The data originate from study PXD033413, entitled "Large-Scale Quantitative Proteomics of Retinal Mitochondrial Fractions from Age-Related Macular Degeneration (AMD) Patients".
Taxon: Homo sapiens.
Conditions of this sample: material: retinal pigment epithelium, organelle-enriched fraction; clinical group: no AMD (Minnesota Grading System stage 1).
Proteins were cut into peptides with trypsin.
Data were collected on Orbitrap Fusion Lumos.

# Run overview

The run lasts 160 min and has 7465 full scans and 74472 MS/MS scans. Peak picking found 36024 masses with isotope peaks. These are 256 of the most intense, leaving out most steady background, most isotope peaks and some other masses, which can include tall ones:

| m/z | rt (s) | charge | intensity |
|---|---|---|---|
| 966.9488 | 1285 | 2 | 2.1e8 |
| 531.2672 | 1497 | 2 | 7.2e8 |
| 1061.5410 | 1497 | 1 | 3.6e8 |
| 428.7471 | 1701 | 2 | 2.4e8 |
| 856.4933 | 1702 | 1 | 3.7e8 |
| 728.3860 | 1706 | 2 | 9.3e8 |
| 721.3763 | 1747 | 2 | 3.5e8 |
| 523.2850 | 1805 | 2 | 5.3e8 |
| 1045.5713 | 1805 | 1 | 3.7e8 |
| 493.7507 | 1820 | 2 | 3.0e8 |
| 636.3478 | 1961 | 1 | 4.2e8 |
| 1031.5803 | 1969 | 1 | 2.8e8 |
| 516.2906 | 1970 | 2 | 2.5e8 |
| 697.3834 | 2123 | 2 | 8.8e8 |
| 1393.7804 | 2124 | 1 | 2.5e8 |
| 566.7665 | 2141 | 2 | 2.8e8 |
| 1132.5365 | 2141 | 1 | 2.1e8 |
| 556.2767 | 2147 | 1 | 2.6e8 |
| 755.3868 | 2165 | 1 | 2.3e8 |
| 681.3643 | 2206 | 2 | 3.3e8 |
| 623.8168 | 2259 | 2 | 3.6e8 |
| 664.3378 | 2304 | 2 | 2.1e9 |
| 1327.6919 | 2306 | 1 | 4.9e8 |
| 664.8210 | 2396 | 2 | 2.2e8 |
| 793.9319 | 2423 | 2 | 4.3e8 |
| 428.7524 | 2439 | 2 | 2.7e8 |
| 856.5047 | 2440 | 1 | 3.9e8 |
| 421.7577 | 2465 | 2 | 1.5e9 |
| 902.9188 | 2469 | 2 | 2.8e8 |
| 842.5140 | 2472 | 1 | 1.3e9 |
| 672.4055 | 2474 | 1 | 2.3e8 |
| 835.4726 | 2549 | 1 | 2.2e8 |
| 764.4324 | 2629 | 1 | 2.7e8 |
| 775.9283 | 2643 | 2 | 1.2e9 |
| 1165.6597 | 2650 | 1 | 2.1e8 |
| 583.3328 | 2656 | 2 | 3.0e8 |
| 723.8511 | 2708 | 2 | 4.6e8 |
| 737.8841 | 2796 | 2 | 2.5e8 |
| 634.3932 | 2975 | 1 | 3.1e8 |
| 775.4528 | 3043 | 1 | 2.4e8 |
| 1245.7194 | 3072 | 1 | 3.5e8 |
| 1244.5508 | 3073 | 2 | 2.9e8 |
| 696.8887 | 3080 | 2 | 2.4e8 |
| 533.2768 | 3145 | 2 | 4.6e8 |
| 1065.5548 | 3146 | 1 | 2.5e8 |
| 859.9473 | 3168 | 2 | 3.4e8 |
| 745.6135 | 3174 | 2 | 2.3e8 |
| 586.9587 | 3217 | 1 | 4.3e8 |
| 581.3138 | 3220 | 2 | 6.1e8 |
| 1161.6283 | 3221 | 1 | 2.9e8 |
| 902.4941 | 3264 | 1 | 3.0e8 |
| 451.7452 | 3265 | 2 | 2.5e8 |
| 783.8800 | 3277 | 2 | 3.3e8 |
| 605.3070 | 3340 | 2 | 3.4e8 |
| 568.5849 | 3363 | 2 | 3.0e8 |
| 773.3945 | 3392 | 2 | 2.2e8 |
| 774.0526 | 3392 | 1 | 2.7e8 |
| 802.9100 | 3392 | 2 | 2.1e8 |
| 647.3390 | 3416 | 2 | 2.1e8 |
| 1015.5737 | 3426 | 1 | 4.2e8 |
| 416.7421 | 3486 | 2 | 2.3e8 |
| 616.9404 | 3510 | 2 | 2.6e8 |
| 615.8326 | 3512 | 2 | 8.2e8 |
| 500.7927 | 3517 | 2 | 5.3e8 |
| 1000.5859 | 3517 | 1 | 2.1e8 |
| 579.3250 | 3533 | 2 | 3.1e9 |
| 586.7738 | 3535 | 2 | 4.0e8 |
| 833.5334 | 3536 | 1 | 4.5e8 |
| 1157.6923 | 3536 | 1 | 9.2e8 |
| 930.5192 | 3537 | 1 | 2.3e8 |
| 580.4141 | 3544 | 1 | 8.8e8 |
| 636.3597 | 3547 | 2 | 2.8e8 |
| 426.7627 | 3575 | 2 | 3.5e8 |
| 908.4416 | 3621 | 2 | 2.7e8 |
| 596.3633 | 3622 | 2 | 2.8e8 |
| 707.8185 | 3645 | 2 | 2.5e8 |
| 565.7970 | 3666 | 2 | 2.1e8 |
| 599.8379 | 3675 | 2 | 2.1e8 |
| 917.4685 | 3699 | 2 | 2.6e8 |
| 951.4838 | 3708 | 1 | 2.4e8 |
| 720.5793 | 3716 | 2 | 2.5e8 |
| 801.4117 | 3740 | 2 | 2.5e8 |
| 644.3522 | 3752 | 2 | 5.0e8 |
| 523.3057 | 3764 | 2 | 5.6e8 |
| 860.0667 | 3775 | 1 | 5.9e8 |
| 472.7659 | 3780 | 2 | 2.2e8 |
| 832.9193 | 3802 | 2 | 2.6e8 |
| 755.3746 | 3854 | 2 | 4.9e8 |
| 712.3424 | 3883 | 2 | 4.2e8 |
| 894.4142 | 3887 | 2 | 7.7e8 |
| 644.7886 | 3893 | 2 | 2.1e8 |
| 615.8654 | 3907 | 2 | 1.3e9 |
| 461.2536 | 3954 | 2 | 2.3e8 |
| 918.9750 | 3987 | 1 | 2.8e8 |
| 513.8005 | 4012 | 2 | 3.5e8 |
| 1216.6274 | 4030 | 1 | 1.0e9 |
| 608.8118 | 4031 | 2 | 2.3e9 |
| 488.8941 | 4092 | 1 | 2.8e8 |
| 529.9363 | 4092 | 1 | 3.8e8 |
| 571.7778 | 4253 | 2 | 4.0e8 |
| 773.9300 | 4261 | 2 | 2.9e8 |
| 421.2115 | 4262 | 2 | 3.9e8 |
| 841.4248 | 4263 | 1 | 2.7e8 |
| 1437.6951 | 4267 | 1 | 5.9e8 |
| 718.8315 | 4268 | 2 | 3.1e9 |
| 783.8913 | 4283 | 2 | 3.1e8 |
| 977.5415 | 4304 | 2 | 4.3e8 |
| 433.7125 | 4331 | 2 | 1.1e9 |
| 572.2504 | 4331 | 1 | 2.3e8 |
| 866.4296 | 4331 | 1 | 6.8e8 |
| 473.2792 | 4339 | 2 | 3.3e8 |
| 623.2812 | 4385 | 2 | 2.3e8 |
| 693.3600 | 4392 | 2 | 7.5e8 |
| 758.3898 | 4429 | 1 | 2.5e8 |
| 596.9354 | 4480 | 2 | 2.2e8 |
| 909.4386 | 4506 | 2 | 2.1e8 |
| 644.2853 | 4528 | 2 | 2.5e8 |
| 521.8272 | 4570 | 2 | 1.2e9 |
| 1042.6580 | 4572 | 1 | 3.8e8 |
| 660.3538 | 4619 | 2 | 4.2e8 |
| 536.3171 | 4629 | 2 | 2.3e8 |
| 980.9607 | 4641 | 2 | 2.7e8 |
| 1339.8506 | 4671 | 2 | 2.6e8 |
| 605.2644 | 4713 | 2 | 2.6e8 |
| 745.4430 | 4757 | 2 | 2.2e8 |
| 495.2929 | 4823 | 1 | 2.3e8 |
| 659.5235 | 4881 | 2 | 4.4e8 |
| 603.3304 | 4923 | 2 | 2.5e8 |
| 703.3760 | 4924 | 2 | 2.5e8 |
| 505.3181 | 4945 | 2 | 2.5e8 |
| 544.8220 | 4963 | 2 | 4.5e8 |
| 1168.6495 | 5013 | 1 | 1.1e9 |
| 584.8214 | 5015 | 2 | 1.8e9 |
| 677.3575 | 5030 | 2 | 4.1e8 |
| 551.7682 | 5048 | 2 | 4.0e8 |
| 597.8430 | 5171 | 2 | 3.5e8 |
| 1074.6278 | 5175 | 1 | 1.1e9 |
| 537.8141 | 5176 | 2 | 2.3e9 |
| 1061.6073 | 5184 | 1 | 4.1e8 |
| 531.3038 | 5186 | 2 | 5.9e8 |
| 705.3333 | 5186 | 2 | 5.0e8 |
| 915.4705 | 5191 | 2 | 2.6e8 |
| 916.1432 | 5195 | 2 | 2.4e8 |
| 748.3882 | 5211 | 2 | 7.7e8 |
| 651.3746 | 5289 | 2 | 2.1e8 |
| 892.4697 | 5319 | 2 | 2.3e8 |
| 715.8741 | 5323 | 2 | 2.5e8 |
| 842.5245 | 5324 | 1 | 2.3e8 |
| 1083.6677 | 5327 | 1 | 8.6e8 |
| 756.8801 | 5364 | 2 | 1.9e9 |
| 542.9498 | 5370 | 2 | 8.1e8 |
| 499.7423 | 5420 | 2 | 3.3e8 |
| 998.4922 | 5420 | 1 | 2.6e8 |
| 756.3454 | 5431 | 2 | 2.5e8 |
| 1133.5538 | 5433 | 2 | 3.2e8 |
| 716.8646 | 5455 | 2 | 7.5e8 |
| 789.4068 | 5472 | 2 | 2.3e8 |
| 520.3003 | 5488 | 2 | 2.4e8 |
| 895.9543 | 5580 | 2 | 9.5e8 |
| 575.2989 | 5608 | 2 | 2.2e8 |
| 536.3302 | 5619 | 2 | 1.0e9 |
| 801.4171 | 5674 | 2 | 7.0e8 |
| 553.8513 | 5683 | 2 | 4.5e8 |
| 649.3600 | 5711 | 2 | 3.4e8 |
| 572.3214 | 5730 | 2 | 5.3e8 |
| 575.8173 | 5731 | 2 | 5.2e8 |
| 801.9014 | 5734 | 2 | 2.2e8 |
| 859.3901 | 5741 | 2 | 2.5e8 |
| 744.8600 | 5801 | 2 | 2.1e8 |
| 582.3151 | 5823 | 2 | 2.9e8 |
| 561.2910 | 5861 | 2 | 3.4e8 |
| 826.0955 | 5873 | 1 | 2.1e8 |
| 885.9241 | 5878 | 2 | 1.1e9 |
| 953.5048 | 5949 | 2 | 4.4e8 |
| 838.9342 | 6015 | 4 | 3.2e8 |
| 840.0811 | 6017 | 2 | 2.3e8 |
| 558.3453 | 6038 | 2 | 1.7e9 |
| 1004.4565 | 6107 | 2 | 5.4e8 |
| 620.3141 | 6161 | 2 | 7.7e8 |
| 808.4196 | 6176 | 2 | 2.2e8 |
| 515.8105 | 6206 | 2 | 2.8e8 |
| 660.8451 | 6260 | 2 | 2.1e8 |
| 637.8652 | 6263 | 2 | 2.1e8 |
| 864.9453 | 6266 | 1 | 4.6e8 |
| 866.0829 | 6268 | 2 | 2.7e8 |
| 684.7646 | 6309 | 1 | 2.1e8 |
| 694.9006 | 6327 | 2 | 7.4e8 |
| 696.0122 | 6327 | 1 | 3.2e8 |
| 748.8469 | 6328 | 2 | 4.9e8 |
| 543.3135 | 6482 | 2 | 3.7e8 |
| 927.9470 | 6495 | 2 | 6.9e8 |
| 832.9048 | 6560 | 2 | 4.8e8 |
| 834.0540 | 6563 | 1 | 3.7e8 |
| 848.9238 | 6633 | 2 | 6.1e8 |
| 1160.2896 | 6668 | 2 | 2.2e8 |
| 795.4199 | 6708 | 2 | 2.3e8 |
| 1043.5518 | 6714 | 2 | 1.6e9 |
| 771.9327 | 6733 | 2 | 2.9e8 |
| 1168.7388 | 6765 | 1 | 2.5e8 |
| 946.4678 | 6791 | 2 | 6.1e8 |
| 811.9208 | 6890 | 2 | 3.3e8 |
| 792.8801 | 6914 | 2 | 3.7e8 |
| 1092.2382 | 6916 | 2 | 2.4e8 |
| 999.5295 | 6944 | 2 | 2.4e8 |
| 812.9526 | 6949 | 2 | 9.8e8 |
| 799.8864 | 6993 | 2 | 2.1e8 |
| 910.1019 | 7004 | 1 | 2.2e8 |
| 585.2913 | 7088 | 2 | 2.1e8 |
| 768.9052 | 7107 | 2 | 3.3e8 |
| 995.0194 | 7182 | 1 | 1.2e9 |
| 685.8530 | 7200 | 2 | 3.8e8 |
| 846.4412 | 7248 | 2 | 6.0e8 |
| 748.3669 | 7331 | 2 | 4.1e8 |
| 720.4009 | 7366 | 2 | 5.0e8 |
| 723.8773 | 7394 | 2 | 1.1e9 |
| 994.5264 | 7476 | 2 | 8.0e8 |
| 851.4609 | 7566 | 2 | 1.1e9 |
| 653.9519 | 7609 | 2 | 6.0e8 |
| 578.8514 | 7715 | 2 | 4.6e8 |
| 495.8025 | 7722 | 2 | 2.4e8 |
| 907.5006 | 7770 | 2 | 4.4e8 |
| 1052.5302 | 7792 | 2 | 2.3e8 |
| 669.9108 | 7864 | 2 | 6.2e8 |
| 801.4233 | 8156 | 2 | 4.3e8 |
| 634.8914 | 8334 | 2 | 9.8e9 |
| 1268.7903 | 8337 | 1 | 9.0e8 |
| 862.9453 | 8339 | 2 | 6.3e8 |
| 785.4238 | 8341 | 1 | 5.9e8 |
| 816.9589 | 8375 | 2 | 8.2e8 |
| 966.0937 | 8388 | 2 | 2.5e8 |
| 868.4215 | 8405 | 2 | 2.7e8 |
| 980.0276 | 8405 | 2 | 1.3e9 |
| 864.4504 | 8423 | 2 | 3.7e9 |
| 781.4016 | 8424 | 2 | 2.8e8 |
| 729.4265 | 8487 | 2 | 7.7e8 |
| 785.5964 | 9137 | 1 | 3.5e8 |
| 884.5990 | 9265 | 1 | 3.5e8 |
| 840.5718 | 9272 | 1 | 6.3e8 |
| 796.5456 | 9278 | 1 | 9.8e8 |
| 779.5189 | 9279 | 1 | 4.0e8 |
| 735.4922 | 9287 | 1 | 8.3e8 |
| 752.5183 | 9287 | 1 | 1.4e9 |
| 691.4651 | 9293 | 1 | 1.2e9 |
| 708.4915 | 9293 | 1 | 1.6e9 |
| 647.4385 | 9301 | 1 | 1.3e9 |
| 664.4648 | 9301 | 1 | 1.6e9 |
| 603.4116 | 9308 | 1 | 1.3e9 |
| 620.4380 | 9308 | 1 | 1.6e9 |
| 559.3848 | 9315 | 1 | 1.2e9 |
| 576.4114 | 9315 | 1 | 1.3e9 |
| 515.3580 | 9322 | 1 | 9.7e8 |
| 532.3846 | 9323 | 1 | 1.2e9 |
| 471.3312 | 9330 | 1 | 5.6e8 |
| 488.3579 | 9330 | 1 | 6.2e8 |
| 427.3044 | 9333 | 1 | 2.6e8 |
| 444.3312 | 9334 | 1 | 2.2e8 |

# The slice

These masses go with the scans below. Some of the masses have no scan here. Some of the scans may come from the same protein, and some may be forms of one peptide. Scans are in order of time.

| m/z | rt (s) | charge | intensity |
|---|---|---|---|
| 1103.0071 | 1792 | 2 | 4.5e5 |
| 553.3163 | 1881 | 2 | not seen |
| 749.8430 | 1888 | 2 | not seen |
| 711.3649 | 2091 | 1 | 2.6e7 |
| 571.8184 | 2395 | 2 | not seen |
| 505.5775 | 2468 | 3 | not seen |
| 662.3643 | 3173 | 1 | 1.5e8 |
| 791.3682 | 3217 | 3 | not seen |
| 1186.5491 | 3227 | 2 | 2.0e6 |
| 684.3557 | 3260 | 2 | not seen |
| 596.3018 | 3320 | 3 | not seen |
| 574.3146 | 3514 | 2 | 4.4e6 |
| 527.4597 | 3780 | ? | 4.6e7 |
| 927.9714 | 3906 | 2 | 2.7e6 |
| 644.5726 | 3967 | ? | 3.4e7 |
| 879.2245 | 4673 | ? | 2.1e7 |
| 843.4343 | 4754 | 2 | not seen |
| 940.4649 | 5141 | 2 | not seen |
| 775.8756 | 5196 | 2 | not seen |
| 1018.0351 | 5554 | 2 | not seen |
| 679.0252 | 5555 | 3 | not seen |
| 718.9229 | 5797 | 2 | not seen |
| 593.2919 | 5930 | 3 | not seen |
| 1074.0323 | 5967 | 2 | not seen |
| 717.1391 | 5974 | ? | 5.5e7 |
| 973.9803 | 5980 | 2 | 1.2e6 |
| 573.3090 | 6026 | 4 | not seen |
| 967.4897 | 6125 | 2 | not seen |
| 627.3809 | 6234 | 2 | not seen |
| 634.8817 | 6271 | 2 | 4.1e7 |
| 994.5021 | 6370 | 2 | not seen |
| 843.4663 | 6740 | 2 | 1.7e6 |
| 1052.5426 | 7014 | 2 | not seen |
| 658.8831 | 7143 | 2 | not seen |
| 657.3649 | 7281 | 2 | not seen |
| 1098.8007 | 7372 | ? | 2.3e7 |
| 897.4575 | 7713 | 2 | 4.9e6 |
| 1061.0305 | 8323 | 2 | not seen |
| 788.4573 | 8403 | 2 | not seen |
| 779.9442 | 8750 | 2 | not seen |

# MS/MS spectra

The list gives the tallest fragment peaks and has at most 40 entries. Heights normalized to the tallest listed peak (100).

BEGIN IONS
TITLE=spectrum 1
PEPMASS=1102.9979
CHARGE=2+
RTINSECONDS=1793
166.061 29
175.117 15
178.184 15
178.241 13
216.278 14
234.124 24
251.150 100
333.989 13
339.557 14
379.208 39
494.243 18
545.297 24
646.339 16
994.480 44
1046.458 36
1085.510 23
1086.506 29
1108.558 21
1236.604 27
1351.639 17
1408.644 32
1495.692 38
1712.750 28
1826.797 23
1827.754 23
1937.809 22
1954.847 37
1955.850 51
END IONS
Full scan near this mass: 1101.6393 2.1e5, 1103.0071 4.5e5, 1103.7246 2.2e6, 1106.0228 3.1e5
What each peak is:
y1+ 175.117
b2+ 251.150
b3+ 379.208
b4+ 494.243
y4+ 545.297
y9+ 994.480
y19++ 1046.458
y11+ 1236.604
y12+ 1351.639
y13+ 1408.644
y14+ 1495.692
y17+ 1826.797
y18-NH3+ 1937.809
y18+ 1954.847
y18+ isotope 1955.850
Peptide call: IHQDSESGDELSSSSTEQIR
Assignment confidence: 99%
Close rivals: none
Source protein: Rho GTPase-activating protein 12 (ARHGAP12, Q8IWW6)

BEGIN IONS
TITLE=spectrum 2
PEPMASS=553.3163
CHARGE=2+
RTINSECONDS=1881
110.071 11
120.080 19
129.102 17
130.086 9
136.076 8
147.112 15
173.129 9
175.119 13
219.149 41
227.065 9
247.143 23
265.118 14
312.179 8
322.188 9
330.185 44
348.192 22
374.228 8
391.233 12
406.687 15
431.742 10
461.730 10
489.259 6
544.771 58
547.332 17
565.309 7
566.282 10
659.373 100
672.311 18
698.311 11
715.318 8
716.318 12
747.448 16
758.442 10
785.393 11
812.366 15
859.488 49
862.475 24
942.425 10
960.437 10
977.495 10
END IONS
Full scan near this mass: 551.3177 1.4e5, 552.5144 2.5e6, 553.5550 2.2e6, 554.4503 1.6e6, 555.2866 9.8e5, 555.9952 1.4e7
What each peak is:
H immonium 110.071
F immonium 120.080
y1+ 175.119
a2+ 219.149
b2+ 247.143
y2+ 312.179
y5++ 330.185
b3+ 348.192
y5+ 659.373
y6+ 758.442
y7+ 859.488
Peptide call: FVTVPLHHR
Assignment confidence: 99%
Close rivals: none
Source protein: Discoidin domain-containing receptor 2 (DDR2, Q16832)
Likely co-fragmented peptide: EDDSIRPFK/2 at m/z 553.78, with y1+ 147.112, y3+ 391.233, y4+ 547.332, b6+ 716.318, y6+ 747.448, y7+ 862.475, b8+ 960.437

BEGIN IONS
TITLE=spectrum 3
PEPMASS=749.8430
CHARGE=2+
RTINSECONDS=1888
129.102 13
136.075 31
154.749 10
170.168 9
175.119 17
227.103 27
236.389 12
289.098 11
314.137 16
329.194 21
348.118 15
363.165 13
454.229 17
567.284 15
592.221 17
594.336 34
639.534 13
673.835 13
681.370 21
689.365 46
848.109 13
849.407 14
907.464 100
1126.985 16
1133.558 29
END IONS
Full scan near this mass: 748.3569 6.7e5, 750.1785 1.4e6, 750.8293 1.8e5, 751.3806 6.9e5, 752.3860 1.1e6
What each peak is:
Y immonium 136.075
y1+ 175.119
int PE 227.103
int PES 314.137
y3+ 329.194
b3-H2O+ 348.118
y11++ 567.284
b5+ 592.221
y6+ 594.336
y7+ 681.370
y9+ 907.464
y11+ 1133.558
Peptide call: YSDPEPESPPAPGR
Assignment confidence: 90%
Close rivals: none
Source protein: Lipase maturation factor 1 (LMF1, Q96S06)

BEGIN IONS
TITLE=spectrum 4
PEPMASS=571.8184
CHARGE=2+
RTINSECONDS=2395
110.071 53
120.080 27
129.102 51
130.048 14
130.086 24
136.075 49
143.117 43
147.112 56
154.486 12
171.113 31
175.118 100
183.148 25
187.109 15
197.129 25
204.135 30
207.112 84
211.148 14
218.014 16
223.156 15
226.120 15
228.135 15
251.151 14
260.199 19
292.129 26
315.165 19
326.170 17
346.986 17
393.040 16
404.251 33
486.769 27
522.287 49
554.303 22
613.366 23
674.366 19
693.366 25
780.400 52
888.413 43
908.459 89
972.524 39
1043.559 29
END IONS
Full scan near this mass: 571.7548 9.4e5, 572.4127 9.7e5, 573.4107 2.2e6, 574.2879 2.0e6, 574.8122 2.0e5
What each peak is:
H immonium 110.071
F immonium 120.080
y1-H2O+ 129.102
y1-NH3+ 130.086
a2+ 143.117
y1+ 147.112
b2+ 171.113
y2-NH3+ 187.109
y2+ 204.135
b3+ 228.135
y4+ 404.251
y9++ 486.769
y10++ 522.287
y9+ 972.524
y10+ 1043.559
Peptide call: VAGNFHITVGK
Assignment confidence: 99%
Close rivals: none
Source protein: Endoplasmic reticulum-Golgi intermediate compartment protein 2 (ERGIC2, Q96RQ1)

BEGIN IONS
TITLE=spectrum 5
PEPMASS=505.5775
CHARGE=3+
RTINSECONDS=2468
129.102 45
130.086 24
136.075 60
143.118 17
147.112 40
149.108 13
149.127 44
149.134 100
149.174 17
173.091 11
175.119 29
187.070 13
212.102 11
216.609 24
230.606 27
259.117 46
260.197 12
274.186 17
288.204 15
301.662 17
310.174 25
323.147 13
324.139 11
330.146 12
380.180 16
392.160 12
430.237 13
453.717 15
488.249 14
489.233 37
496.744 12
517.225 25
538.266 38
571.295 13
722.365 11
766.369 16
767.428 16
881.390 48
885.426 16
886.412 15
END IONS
What each peak is:
y1-H2O+ 129.102
y1-NH3+ 130.086
Y immonium 136.075
y1+ 147.112
b5++ 230.606
b6++ 259.117
y2+ 310.174
b4+ 323.147
b8++ 380.180
int PMY 392.160
b9++ 453.717
b10++ 489.233
b6+ 517.225
y4+ 538.266
y7+ 885.426
Peptide call: HAGGHGIEFAPMYK
Assignment confidence: 99%
Close rivals: none
Source protein: Discoidin domain-containing receptor 2 (DDR2, Q16832)

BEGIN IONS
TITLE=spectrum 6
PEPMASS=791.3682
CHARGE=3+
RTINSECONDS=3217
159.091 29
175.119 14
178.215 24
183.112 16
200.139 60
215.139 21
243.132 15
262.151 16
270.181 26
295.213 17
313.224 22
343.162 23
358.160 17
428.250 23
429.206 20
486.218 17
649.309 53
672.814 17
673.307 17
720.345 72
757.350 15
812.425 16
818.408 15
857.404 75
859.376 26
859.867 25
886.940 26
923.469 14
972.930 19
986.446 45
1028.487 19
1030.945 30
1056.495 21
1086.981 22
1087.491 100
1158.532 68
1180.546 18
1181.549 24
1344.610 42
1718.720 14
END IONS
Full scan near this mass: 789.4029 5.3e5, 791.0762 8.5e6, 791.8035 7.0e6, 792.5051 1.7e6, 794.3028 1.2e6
What each peak is:
W immonium 159.091
y1+ 175.119
b2-NH3+ 183.112
b2+ 200.139
y2+ 262.151
b3-H2O+ 295.213
b3+ 313.224
int LDN 343.162
b4+ 428.250
y7++ 429.206
y5+ 649.309
y11++ 672.814
y6+ 720.345
y7+ 857.404
y16++ 972.930
y8+ 986.446
b9+ 1028.487
y18++ 1086.981
y9+ 1087.491
y10+ 1158.532
y11+ 1344.610
Peptide call: AKLDNLDEEWATEHAC[+57.0215]QVSR
Assignment confidence: 99%
Close rivals: none
Source protein: Protein odr-4 homolog (ODR4, Q5SWX8)
Likely co-fragmented peptide: LEDQLHDLTDLHQHETANLK/3 at m/z 790.73, with b2+ 243.132, b3+ 358.160, b4+ 486.218, y7+ 812.425, b10+ 1180.546

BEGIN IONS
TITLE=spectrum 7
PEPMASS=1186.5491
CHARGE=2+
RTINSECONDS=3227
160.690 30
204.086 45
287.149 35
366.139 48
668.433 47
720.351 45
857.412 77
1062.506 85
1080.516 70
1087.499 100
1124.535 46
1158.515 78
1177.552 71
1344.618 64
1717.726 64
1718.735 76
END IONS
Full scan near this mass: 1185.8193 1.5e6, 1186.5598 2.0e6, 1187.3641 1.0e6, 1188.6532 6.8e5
Same neutral mass as scan 6, at another charge and at about the same time. Recurring here: that scan's y6+, y7+, y9+, y10+ and y11+.
What each peak is:
y6+ 720.351
y7+ 857.412
y9+ 1087.499
y10+ 1158.515
p-H2O++ 1177.552
y11+ 1344.618
y14+ 1717.726
y14+ isotope 1718.735
Peptide call: AKLDNLDEEWATEHAC[+57.0215]QVSR
Assignment confidence: 90%
Close rivals: none
Source protein: Protein odr-4 homolog (ODR4, Q5SWX8)

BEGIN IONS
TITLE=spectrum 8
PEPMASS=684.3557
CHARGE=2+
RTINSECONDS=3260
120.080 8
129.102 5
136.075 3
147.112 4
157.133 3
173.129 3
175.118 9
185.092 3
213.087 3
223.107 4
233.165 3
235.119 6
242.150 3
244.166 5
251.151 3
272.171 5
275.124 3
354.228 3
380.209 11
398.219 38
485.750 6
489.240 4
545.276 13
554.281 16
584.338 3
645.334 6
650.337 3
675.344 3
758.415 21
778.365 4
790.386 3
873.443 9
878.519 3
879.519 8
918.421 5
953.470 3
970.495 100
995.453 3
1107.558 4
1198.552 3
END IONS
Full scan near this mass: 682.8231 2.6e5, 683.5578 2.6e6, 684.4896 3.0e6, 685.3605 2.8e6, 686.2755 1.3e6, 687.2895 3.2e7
What each peak is:
F immonium 120.080
y1+ 175.118
int PD-CO 185.092
int PD 213.087
a2+ 233.165
int HP 235.119
int LH 251.151
b3-H2O+ 380.209
b3+ 398.219
y10++ 485.750
y5+ 489.240
y11-H2O++ 545.276
y11++ 554.281
y7+ 645.334
y8+ 758.415
y9+ 873.443
y10-NH3+ 953.470
y10+ 970.495
y11+ 1107.558
Peptide call: FLHPDLGVGGAER
Assignment confidence: 99%
Close rivals: none
Source protein: Alpha-1,3/1,6-mannosyltransferase ALG2 (ALG2, Q9H553)

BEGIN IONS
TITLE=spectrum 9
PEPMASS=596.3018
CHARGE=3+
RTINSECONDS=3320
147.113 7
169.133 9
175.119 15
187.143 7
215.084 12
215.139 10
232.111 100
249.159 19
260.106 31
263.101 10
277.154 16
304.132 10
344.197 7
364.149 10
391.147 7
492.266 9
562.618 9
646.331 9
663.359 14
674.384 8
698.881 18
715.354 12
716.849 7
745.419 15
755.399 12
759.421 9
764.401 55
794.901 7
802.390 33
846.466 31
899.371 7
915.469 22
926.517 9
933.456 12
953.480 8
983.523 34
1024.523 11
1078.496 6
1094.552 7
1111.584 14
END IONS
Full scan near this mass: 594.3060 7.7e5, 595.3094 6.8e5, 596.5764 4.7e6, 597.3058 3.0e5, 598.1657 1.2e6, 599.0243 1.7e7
What each peak is:
y1+ 175.119
int TL-CO 187.143
int TL 215.139
a2+ 232.111
b2+ 260.106
int MAT 304.132
b3+ 391.147
y8++ 492.266
y11++ 663.359
y5+ 674.384
y12++ 698.881
y6+ 745.419
y13-H2O++ 755.399
y13++ 764.401
y7+ 846.466
y8+ 983.523
y9-NH3+ 1094.552
y9+ 1111.584
Peptide call: C[+57.0215]VMATLQHTAEEIKR
Assignment confidence: 99%
Close rivals: none
Source protein: Exocyst complex component 2 (EXOC2, Q96KP1)

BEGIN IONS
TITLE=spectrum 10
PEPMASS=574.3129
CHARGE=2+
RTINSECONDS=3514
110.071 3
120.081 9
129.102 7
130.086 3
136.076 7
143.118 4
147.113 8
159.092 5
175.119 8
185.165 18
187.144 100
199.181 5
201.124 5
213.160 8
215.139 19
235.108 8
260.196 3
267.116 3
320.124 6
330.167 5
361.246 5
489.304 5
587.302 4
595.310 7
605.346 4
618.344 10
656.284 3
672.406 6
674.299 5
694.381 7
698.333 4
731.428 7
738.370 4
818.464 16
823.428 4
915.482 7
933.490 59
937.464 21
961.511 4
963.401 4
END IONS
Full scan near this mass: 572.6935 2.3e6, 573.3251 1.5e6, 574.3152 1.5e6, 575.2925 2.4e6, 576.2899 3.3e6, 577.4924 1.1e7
What each peak is:
y1-H2O+ 129.102
y1-NH3+ 130.086
y1+ 147.113
a2+ 187.144
int SL 201.124
b2+ 215.139
y2+ 260.196
b3+ 330.167
y3+ 361.246
y4+ 489.304
y5+ 618.344
y6+ 731.428
y7+ 818.464
y8-H2O+ 915.482
y8+ 933.490
Peptide call: TLDSLEQTIK
Assignment confidence: 99%
Close rivals: none
Source protein: Sickle tail protein homolog (KIAA1217, Q5T5P2)

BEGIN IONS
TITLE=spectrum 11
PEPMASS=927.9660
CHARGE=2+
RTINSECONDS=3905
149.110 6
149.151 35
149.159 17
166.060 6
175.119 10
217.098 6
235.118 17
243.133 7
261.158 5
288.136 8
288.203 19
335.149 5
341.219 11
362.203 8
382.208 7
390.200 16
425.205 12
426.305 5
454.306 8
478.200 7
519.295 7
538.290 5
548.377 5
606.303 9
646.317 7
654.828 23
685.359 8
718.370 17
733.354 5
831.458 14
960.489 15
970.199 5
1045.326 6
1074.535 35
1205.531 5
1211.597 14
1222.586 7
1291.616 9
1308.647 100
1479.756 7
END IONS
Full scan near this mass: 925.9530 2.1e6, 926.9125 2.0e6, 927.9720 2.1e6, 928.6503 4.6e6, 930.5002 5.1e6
What each peak is:
y1+ 175.119
b2-H2O+ 217.098
int PH 235.118
int EI 243.133
b3-H2O+ 288.136
y2+ 335.149
y10++ 606.303
y11-NH3++ 646.317
y11++ 654.828
y6+ 718.370
y7+ 831.458
y8+ 960.489
y9+ 1074.535
y10+ 1211.597
y11-NH3+ 1291.616
y11+ 1308.647
Peptide call: FSAAGLPHNEIAAQIC[+57.0215]R
Assignment confidence: 99%
Close rivals: none
Source protein: V-type proton ATPase subunit B, brain isoform (ATP6V1B2, P21281) (or a close relative)

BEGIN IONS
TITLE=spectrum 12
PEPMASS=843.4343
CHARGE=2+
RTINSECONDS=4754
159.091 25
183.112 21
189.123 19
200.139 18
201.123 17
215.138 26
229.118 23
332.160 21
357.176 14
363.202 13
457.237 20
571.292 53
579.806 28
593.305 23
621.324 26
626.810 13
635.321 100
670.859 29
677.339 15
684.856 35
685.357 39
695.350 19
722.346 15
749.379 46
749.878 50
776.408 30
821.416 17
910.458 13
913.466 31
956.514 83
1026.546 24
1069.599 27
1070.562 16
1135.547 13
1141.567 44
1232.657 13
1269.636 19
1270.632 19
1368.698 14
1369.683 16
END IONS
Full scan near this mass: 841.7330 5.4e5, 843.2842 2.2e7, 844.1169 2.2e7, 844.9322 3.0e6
What each peak is:
W immonium 159.091
b2-NH3+ 183.112
y2+ 189.123
b2+ 200.139
int LD-CO 201.123
int LD 229.118
int LDQ 357.176
b3+ 363.202
b7++ 457.237
b9++ 571.292
b10-NH3++ 626.810
b10++ 635.321
b5+ 677.339
b11++ 684.856
b11++ isotope 685.357
b12++ 749.379
b12++ isotope 749.878
b6+ 776.408
y8+ 910.458
b7+ 913.466
b8+ 1026.546
b9+ 1141.567
b10+ 1269.636
b10+ isotope 1270.632
b11+ 1368.698
Peptide call: KAYWQVHLDQVEVA
Assignment confidence: 99%
Close rivals: none
Source protein: Cathepsin D (CTSD, P07339)

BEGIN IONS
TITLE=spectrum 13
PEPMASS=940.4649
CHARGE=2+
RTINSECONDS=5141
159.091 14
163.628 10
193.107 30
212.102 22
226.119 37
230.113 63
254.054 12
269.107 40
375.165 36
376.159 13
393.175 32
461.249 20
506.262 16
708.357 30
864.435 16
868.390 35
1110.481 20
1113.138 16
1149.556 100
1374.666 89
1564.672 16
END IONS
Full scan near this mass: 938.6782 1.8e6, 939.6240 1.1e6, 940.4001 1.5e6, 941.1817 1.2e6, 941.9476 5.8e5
What each peak is:
b2-H2O+ 212.102
int PQ 226.119
b2+ 230.113
b3-H2O+ 375.165
b3+ 393.175
b4+ 506.262
y6+ 708.357
y7+ 868.390
y10+ 1149.556
y12+ 1374.666
Peptide call: QTYLPQPAIC[+57.0215]PDSVYK
Assignment confidence: 90%
Close rivals: none
Source protein: Discoidin domain-containing receptor 2 (DDR2, Q16832)

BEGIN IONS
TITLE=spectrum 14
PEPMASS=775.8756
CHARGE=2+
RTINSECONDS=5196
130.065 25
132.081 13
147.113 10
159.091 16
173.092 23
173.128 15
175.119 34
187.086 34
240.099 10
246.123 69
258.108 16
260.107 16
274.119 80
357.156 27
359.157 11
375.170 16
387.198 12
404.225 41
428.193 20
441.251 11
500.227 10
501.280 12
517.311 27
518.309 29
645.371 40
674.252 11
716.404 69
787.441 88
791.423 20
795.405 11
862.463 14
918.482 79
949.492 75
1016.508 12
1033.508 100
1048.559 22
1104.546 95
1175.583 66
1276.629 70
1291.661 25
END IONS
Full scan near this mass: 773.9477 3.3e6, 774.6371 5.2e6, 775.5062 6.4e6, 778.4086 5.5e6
What each peak is:
y1+ 175.119
b2+ 260.107
y3-NH3+ 404.225
y4-NH3+ 501.280
y4+ 518.309
y6+ 791.423
y7+ 862.463
y8+ 949.492
y9+ 1048.559
y11+ 1291.661
Peptide call: VC[+57.0215]DQVSAC[+57.0215]IPVFR
Assignment confidence: 99%
Close rivals: none
Source protein: Alpha-1,3/1,6-mannosyltransferase ALG2 (ALG2, Q9H553)

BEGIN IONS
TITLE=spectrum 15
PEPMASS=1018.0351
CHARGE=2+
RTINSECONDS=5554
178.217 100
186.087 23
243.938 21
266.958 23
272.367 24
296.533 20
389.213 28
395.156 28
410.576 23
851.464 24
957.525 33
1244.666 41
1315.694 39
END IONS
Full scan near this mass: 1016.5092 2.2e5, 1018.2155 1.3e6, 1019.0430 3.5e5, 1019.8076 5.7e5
What each peak is:
y4+ 389.213
y17++ 851.464
y10+ 957.525
y12+ 1244.666
y13+ 1315.694
Peptide call: YGISGELAMRPLASLSGGQK
Assignment confidence: 90%
Close rivals: none
Source protein: ATP-binding cassette sub-family F member 3 (ABCF3, Q9NUQ8)

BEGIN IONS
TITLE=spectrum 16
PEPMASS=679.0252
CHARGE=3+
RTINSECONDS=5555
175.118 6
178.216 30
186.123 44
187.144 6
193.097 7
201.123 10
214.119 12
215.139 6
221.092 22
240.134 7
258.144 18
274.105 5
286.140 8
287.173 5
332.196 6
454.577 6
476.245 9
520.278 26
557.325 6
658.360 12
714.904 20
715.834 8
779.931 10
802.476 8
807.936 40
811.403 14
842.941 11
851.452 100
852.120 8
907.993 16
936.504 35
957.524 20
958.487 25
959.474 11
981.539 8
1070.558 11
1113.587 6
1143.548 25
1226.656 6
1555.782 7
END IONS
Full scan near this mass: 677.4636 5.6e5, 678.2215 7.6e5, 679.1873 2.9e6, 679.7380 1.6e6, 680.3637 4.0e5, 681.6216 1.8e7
What each peak is:
a2+ 193.097
int IS 201.123
b2+ 221.092
y2-NH3+ 258.144
int SGE 274.105
y3+ 332.196
y5+ 476.245
y11++ 557.325
y13++ 658.360
y14++ 714.904
y16++ 807.936
y17-NH3++ 842.941
y17++ 851.452
y18++ 907.993
y19++ 936.504
Peptide call: YGISGELAMRPLASLSGGQK
Assignment confidence: 99%
Close rivals: none
Source protein: ATP-binding cassette sub-family F member 3 (ABCF3, Q9NUQ8)

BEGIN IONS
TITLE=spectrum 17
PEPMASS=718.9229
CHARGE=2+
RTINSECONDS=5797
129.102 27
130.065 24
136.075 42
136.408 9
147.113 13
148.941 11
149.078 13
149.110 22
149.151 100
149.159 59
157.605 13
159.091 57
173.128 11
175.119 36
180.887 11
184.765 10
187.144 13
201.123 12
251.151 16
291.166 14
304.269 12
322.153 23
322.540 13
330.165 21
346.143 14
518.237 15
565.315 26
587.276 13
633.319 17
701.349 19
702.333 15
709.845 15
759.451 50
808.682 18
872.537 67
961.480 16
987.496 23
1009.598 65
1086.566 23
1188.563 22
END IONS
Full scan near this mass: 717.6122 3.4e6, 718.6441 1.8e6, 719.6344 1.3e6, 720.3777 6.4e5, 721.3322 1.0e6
What each peak is:
a2+ 173.128
y1+ 175.119
b2+ 201.123
y6+ 759.451
y7+ 872.537
y8+ 1009.598
Peptide call: VTNLHLMLQLVR
Assignment confidence: 90%
Close rivals: none
Source protein: General vesicular transport factor p115 (USO1, O60763)

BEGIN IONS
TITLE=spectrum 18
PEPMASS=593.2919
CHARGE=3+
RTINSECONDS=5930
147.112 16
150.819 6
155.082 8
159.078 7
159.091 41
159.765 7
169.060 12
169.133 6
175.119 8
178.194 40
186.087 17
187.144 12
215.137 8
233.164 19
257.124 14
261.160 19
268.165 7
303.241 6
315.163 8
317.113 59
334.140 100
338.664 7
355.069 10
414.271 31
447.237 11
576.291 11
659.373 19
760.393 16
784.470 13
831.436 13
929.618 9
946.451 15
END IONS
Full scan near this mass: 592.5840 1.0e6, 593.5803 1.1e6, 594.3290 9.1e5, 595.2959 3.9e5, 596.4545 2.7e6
What each peak is:
y1+ 147.112
b2-NH3+ 169.060
b2+ 186.087
b3+ 257.124
int PAV 268.165
y4+ 414.271
y7+ 760.393
y8+ 831.436
Peptide call: GQAVTLMMDATNMPAVK
Assignment confidence: 90%
Close rivals: none
Source protein: Squalene synthase (FDFT1, P37268)

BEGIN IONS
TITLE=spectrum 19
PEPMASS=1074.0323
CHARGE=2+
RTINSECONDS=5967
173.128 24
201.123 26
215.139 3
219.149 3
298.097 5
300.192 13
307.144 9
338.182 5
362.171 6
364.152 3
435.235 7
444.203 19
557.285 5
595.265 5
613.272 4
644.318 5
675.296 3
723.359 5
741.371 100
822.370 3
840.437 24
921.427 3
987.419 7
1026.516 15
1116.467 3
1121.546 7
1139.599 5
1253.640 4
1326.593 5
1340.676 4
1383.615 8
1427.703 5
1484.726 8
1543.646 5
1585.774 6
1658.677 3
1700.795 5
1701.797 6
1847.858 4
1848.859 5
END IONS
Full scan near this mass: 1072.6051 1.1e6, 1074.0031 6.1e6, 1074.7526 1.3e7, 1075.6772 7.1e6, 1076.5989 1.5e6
What each peak is:
a2+ 173.128
b2+ 201.123
int HC[+57.0215] 298.097
b3+ 300.192
y2+ 307.144
int SIH 338.182
int VFD 362.171
int FDT 364.152
int PSIH 435.235
y3+ 444.203
y4+ 557.285
int PSIHC[+57.0215] 595.265
y5+ 644.318
y6-H2O+ 723.359
y6+ 741.371
y7+ 840.437
y8+ 1026.516
b11+ 1121.546
y9+ 1139.599
y10+ 1253.640
y11+ 1340.676
y12+ 1427.703
y13+ 1484.726
y14+ 1585.774
y15+ 1700.795
y15+ isotope 1701.797
y16+ 1847.858
y16+ isotope 1848.859
Peptide call: TVVFDTGSSNLWVPSIHC[+57.0215]K
Assignment confidence: 99%
Close rivals: none
Source protein: Cathepsin D (CTSD, P07339)

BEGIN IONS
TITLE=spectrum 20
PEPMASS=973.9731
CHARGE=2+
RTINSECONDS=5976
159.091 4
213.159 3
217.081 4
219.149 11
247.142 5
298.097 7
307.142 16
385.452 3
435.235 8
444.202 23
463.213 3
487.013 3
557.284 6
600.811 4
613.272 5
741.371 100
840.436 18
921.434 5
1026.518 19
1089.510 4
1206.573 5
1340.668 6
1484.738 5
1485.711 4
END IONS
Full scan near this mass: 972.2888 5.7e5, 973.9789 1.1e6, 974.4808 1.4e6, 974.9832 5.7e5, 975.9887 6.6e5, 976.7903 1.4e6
Against scan 19, the neutral mass is about 200.12 Da lighter. The peaks in common include scan 19's y2+, y3+, y4+, y6+, y7+, y8+, y11+ and y13+. Moved by the same mass: scan 19's b11+ to 921.434 (b9+ here).
What each peak is:
W immonium 159.091
int DT 217.081
a2+ 219.149
b2+ 247.142
int HC[+57.0215] 298.097
y2+ 307.142
int PSIH 435.235
y3+ 444.202
b4+ 463.213
y4+ 557.284
y6+ 741.371
y7+ 840.436
b9+ 921.434
y8+ 1026.518
b10-H2O+ 1089.510
b11+ 1206.573
y11+ 1340.668
y13+ 1484.738
b14-H2O+ 1485.711
Peptide call: VFDTGSSNLWVPSIHC[+57.0215]K
Assignment confidence: 99%
Close rivals: none
Source protein: Cathepsin D (CTSD, P07339)

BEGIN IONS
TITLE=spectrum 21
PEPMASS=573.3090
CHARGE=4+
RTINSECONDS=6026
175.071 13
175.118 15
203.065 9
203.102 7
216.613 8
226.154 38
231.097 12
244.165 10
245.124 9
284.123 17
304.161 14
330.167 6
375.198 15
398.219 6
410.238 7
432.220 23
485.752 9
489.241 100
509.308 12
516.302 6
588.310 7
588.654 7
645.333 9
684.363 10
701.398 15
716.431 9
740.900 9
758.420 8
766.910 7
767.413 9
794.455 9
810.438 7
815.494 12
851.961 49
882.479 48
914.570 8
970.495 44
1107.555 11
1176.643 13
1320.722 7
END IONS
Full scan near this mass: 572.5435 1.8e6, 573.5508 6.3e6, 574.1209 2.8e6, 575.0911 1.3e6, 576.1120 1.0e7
Relative to scan 8, this peptide measures about 922.51 Da heavier. Shared peaks include scan 8's y1+, y5+, y7+, y8+, y10+, y10++ and y11+. Moved by the same mass: that scan's b3+ to 1320.722 (b12+ here).
What each peak is:
a2+ 175.071
y1+ 175.118
b2+ 203.065
y4++ 216.613
int PK 226.154
y5++ 245.124
b3-H2O+ 284.123
y2+ 304.161
y3+ 375.198
int FLH 398.219
int PKPS 410.238
y4+ 432.220
y10++ 485.752
y5+ 489.241
int PKPSV 509.308
y6+ 588.310
y17+++ 588.654
y7+ 645.333
y13++ 684.363
y14++ 740.900
y8+ 758.420
b14++ 766.910
b14++ isotope 767.413
b8+ 810.438
b16++ 851.961
y17++ 882.479
y10+ 970.495
y11+ 1107.555
b12+ 1320.722
Peptide call: DSVPKPSVLFLHPDLGVGGAER
Assignment confidence: 99%
Close rivals: none
Source protein: Alpha-1,3/1,6-mannosyltransferase ALG2 (ALG2, Q9H553)
Likely co-fragmented peptide: TEVVSLLLDR/2 at m/z 572.83, with b2+ 231.097, b3+ 330.167, y6+ 716.431, y7+ 815.494, y8+ 914.570

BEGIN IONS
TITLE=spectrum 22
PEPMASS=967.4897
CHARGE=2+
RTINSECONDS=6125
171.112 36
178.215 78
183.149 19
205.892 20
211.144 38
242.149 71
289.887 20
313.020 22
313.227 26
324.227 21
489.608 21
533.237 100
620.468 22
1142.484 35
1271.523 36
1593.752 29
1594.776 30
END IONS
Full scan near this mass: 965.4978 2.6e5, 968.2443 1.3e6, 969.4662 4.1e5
What each peak is:
b2+ 171.112
int PL-CO 183.149
int PL 211.144
b3+ 242.149
int PLI 324.227
y4+ 533.237
y9+ 1142.484
y13+ 1593.752
Peptide call: IGAVPLIQGEYM[+15.9949]IPC[+57.0215]EK
Assignment confidence: 90%
Close rivals: none
Source protein: Cathepsin D (CTSD, P07339)

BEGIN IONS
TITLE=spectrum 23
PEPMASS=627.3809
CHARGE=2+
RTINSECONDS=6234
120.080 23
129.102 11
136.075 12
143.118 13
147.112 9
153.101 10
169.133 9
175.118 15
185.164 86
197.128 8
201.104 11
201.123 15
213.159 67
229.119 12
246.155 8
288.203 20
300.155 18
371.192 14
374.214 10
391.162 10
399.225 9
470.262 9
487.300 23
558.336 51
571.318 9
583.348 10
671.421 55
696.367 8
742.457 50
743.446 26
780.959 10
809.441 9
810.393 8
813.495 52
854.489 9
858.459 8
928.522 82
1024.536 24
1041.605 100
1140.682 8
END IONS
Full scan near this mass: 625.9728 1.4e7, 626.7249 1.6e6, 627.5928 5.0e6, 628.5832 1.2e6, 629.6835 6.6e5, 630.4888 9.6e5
What each peak is:
y1+ 175.118
a2+ 185.164
int LD-CO 201.123
b2+ 213.159
int LD 229.119
y2+ 246.155
int LDA 300.155
int LDAA 371.192
y3+ 374.214
int VLDA 399.225
y4+ 487.300
y5+ 558.336
b6+ 583.348
y6+ 671.421
y7+ 742.457
y8+ 813.495
y9+ 928.522
y10+ 1041.605
y11+ 1140.682
Peptide call: LVLDAALALQAR
Assignment confidence: 99%
Close rivals: none
Source protein: Alpha-1,3/1,6-mannosyltransferase ALG2 (ALG2, Q9H553)

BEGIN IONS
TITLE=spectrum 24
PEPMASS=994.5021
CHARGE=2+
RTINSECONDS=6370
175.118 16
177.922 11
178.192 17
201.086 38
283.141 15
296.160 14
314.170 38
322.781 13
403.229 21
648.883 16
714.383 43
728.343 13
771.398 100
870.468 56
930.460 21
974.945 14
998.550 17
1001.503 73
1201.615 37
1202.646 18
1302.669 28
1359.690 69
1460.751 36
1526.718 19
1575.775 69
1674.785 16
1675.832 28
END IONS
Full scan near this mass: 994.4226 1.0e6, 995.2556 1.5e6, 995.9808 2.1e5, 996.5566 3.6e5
What each peak is:
y1+ 175.118
b2+ 201.086
b3-H2O+ 296.160
b3+ 314.170
y3+ 403.229
y6+ 714.383
y7+ 771.398
y8+ 870.468
y9+ 1001.503
y11+ 1201.615
y12+ 1302.669
y13+ 1359.690
y14+ 1460.751
y15+ 1575.775
Peptide call: EAIVDTGTSLMVGPVDEVR
Assignment confidence: 99%
Close rivals: none
Source protein: Cathepsin D (CTSD, P07339)

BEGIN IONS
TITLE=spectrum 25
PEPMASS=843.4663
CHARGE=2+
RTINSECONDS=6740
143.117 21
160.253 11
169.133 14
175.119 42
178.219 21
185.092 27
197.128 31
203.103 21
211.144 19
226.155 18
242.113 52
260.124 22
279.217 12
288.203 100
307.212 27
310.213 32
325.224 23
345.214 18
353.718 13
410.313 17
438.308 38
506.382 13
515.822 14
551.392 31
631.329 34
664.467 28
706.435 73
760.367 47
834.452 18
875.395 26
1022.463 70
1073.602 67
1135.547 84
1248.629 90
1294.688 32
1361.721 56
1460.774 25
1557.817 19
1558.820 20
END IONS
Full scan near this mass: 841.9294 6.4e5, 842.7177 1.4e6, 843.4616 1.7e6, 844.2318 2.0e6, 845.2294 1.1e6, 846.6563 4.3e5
What each peak is:
int PV-CO 169.133
y1+ 175.119
int PV 197.128
b2+ 226.155
y2+ 288.203
b3-H2O+ 307.212
int PVI 310.213
b3+ 325.224
a4+ 410.313
b4+ 438.308
b5+ 551.392
y5+ 631.329
y6+ 760.367
y7+ 875.395
y8+ 1022.463
y9+ 1135.547
y10+ 1248.629
y11+ 1361.721
y12+ 1460.774
Peptide call: KPVIIIFDEPMDIR
Assignment confidence: 99%
Close rivals: none
Source protein: Sickle tail protein homolog (KIAA1217, Q5T5P2)

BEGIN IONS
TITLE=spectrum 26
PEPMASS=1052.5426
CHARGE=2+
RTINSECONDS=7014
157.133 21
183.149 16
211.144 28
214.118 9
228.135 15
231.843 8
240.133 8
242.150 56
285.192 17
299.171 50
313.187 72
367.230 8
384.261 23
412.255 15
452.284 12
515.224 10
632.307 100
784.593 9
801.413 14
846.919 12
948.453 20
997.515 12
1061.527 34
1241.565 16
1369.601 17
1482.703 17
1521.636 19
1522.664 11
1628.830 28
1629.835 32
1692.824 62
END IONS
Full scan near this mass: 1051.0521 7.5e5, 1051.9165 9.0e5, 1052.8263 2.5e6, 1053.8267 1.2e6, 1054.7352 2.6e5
What each peak is:
a2+ 157.133
int PL-CO 183.149
int PL 211.144
int GAV 228.135
b3+ 242.150
a4+ 285.192
int IQG 299.171
b4+ 313.187
a5+ 384.261
b5+ 412.255
int PLIQ 452.284
int PC[+57.0215]EK 515.224
y5+ 632.307
y14++ 846.919
y11+ 1369.601
y12+ 1482.703
y14-CH4SO+ 1628.830
y14-CH4SO+ isotope 1629.835
y14+ 1692.824
Peptide call: AIGAVPLIQGEYM[+15.9949]IPC[+57.0215]EKV
Assignment confidence: 90%
Close rivals: none
Source protein: Cathepsin D (CTSD, P07339)

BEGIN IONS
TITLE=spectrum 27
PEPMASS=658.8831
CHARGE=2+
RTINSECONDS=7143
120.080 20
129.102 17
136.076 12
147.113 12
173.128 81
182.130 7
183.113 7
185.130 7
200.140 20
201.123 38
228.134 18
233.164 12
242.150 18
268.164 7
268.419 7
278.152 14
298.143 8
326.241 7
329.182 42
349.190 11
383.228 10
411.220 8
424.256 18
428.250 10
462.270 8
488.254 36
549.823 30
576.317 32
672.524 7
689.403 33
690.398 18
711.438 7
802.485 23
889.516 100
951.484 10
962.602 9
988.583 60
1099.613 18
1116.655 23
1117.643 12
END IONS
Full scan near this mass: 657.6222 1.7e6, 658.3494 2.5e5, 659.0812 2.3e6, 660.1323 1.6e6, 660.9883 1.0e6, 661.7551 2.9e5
What each peak is:
y1-H2O+ 129.102
y1+ 147.113
a2+ 173.128
b2-H2O+ 183.113
int LA 185.130
int QV-CO 200.140
b2+ 201.123
int QV 228.134
int LQ 242.150
y2+ 278.152
b3+ 329.182
y3+ 349.190
b4-NH3+ 411.220
b4+ 428.250
y4+ 462.270
y10-H2O++ 549.823
y5+ 576.317
y6+ 689.403
y7+ 802.485
y8+ 889.516
y9+ 988.583
y10-NH3+ 1099.613
Peptide call: SLQVSLINLAMK
Assignment confidence: 99%
Close rivals: none
Source protein: Vacuolar protein sorting-associated protein 35 (VPS35, Q96QK1)

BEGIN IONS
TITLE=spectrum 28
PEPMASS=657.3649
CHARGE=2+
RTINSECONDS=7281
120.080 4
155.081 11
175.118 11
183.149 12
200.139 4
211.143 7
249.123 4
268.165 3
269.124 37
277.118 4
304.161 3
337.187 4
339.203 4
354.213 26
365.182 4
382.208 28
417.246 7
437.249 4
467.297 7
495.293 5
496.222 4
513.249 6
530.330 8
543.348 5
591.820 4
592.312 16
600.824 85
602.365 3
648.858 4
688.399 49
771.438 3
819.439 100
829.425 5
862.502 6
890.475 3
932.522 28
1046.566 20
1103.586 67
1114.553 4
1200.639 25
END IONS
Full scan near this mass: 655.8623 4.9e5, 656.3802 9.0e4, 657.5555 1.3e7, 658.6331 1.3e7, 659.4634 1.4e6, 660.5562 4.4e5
What each peak is:
int PG 155.081
y1+ 175.118
a2+ 183.149
b2+ 211.143
b3+ 268.165
int PGN 269.124
y2+ 304.161
a4+ 354.213
b4-NH3+ 365.182
b4+ 382.208
y3+ 417.246
a5+ 467.297
b5+ 495.293
int PGNIM 513.249
y4+ 530.330
y11-H2O++ 591.820
y11-NH3++ 592.312
y11++ 600.824
p-NH3++ 648.858
y6+ 688.399
y7+ 819.439
y8+ 932.522
y9+ 1046.566
y10+ 1103.586
y11+ 1200.639
Peptide call: IPGNIMSALLER
Assignment confidence: 99%
Close rivals: none
Source protein: DGAT1/2-independent enzyme synthesizing storage lipids (TMEM68, Q96MH6)

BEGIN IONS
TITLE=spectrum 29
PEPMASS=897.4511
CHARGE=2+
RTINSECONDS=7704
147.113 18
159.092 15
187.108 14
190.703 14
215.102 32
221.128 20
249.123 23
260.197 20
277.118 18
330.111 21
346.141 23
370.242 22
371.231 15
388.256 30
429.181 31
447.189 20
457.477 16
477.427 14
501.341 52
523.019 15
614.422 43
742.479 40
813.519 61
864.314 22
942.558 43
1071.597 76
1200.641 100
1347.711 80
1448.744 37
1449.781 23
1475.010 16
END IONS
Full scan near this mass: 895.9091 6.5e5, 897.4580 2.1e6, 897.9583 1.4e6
What each peak is:
y1+ 147.113
a2+ 187.108
b2+ 215.102
int TF-CO 221.128
int TF 249.123
y2+ 260.197
int FE 277.118
b3+ 346.141
y3-H2O+ 370.242
y3-NH3+ 371.231
y3+ 388.256
b4-H2O+ 429.181
b4+ 447.189
y4+ 501.341
y5+ 614.422
y6+ 742.479
y7+ 813.519
y8+ 942.558
y9+ 1071.597
y10+ 1200.641
y11+ 1347.711
y12+ 1448.744
Peptide call: VDMTFEEEAQLLQLK
Assignment confidence: 99%
Close rivals: none
Source protein: Peptidyl-prolyl cis-trans isomerase FKBP8 (FKBP8, Q14318)

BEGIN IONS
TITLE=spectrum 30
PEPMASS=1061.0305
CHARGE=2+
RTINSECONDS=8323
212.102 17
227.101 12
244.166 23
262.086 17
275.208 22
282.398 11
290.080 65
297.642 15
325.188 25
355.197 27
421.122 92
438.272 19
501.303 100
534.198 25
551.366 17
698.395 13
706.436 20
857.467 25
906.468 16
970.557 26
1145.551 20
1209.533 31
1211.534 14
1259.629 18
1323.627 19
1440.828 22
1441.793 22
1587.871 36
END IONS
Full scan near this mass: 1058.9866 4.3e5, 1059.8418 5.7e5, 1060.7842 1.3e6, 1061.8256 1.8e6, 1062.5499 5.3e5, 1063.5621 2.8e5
What each peak is:
int PE 227.101
a2+ 262.086
y2+ 275.208
b2+ 290.080
int PEK 355.197
b3+ 421.122
y4+ 501.303
y7+ 857.467
y8+ 970.557
y13+ 1587.871
Peptide call: C[+57.0215]EMLFEDLLLNEIPEKK
Assignment confidence: 90%
Close rivals: none
Source protein: Protein odr-4 homolog (ODR4, Q5SWX8)

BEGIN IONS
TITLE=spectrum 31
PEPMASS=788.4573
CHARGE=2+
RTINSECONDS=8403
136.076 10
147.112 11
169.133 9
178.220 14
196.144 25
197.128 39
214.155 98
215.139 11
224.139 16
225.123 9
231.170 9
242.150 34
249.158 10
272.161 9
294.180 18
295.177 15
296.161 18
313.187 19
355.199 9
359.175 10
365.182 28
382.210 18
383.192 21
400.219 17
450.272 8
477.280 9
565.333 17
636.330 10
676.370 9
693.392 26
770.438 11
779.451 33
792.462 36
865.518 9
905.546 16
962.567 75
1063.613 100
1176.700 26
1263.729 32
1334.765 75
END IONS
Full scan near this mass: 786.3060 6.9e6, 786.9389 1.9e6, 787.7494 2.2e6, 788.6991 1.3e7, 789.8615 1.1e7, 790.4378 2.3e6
What each peak is:
y1+ 147.112
int LT-H2O 197.128
a2+ 214.155
int LT 215.139
b2-H2O+ 224.139
b2-NH3+ 225.123
b2+ 242.150
int IAS 272.161
y2+ 294.180
b3-H2O+ 295.177
b3-NH3+ 296.161
b3+ 313.187
b4-H2O+ 382.210
b4-NH3+ 383.192
b4+ 400.219
y5+ 565.333
y6-NH3+ 676.370
y6+ 693.392
p-H2O++ 779.451
y7+ 792.462
b9-H2O+ 865.518
y8+ 905.546
y9+ 962.567
y10+ 1063.613
y11+ 1176.700
y12+ 1263.729
y13+ 1334.765
Peptide call: QIASLTGLVQSALFK
Assignment confidence: 99%
Close rivals: none
Source protein: Sickle tail protein homolog (KIAA1217, Q5T5P2)

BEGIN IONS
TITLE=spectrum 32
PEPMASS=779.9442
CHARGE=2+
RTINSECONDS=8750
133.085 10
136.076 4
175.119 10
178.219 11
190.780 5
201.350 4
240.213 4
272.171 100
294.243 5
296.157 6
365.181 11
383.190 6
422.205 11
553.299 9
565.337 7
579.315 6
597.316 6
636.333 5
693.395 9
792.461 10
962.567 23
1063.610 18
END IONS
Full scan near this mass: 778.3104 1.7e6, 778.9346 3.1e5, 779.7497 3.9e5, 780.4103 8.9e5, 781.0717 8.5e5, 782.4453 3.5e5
Against scan 31, this peptide measures about 17.03 Da lighter. Recurring here: that scan's y5+, y6+, y7+, y9+ and y10+. Moved by the same mass: scan 31's b3+ to 296.157, b4+ to 383.190.
What each peak is:
b3+ 296.157
b4-H2O+ 365.181
b4+ 383.190
y5+ 565.337
b6-H2O+ 579.315
b6+ 597.316
b7-H2O+ 636.333
y6+ 693.395
y7+ 792.461
y9+ 962.567
y10+ 1063.610
Peptide call: [-17.0265]-QIASLTGLVQSALFK
Assignment confidence: 99%
Close rivals: none
Source protein: Sickle tail protein homolog (KIAA1217, Q5T5P2)

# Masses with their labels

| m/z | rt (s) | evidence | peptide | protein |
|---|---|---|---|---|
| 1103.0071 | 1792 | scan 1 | IHQDSESGDELSSSSTEQIR | ARHGAP12 |
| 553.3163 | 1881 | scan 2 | FVTVPLHHR | DDR2 |
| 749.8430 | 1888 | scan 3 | YSDPEPESPPAPGR | LMF1 |
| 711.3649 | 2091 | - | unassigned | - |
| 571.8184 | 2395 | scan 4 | VAGNFHITVGK | ERGIC2 |
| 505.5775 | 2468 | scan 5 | HAGGHGIEFAPMYK | DDR2 |
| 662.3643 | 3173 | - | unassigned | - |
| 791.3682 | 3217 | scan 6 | AKLDNLDEEWATEHAC[+57.0215]QVSR | ODR4 |
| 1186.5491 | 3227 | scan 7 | AKLDNLDEEWATEHAC[+57.0215]QVSR | ODR4 |
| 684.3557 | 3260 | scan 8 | FLHPDLGVGGAER | ALG2 |
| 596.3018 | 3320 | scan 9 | C[+57.0215]VMATLQHTAEEIKR | EXOC2 |
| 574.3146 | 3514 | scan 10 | TLDSLEQTIK | KIAA1217 |
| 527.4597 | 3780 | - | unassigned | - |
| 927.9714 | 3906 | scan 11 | FSAAGLPHNEIAAQIC[+57.0215]R | ATP6V1B2 (or a close relative) |
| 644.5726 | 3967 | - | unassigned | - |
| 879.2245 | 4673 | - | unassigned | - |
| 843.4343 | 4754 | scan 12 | KAYWQVHLDQVEVA | CTSD |
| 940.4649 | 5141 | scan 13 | QTYLPQPAIC[+57.0215]PDSVYK | DDR2 |
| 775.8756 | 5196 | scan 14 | VC[+57.0215]DQVSAC[+57.0215]IPVFR | ALG2 |
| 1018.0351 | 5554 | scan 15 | YGISGELAMRPLASLSGGQK | ABCF3 |
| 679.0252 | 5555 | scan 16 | YGISGELAMRPLASLSGGQK | ABCF3 |
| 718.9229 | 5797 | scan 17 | VTNLHLMLQLVR | USO1 |
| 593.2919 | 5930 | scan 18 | GQAVTLMMDATNMPAVK | FDFT1 |
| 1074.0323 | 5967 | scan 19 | TVVFDTGSSNLWVPSIHC[+57.0215]K | CTSD |
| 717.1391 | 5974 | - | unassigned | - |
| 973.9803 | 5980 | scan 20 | VFDTGSSNLWVPSIHC[+57.0215]K | CTSD |
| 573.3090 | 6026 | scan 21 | DSVPKPSVLFLHPDLGVGGAER | ALG2 |
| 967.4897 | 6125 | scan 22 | IGAVPLIQGEYM[+15.9949]IPC[+57.0215]EK | CTSD |
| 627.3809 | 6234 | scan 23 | LVLDAALALQAR | ALG2 |
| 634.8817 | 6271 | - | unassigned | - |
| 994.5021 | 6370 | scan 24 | EAIVDTGTSLMVGPVDEVR | CTSD |
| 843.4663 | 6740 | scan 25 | KPVIIIFDEPMDIR | KIAA1217 |
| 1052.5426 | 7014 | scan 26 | AIGAVPLIQGEYM[+15.9949]IPC[+57.0215]EKV | CTSD |
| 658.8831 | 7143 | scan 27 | SLQVSLINLAMK | VPS35 |
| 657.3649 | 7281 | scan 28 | IPGNIMSALLER | TMEM68 |
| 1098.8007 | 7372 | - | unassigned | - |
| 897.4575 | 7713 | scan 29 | VDMTFEEEAQLLQLK | FKBP8 |
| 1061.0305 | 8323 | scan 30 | C[+57.0215]EMLFEDLLLNEIPEKK | ODR4 |
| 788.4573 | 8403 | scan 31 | QIASLTGLVQSALFK | KIAA1217 |
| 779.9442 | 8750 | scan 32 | [-17.0265]-QIASLTGLVQSALFK | KIAA1217 |

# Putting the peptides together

- Scans 2, 5 and 13: 3 peptides of Discoidin domain-containing receptor 2 (DDR2, Q16832). These scans cover residues 106-119, 333-341 and 811-826 of its 855 residues.
- Scans 6, 7 and 30: 2 peptides of Protein odr-4 homolog (ODR4, Q5SWX8). These scans cover residues 62-81 and 317-333 of its 454 residues.
- Scans 8, 14, 21 and 23: 4 peptides of Alpha-1,3/1,6-mannosyltransferase ALG2 (ALG2, Q9H553). These scans cover residues 10-43 and 113-125 of its 416 residues.
- Scans 10, 25, 31 and 32: 3 peptides of Sickle tail protein homolog (KIAA1217, Q5T5P2). These scans cover residues 569-583, 1441-1454 and 1665-1674 of its 1943 residues.
- Scans 12, 19, 20, 22, 24 and 26: 6 peptides of Cathepsin D (CTSD, P07339). These scans cover residues 93-111, 267-280, 291-309 and 314-332 of its 412 residues.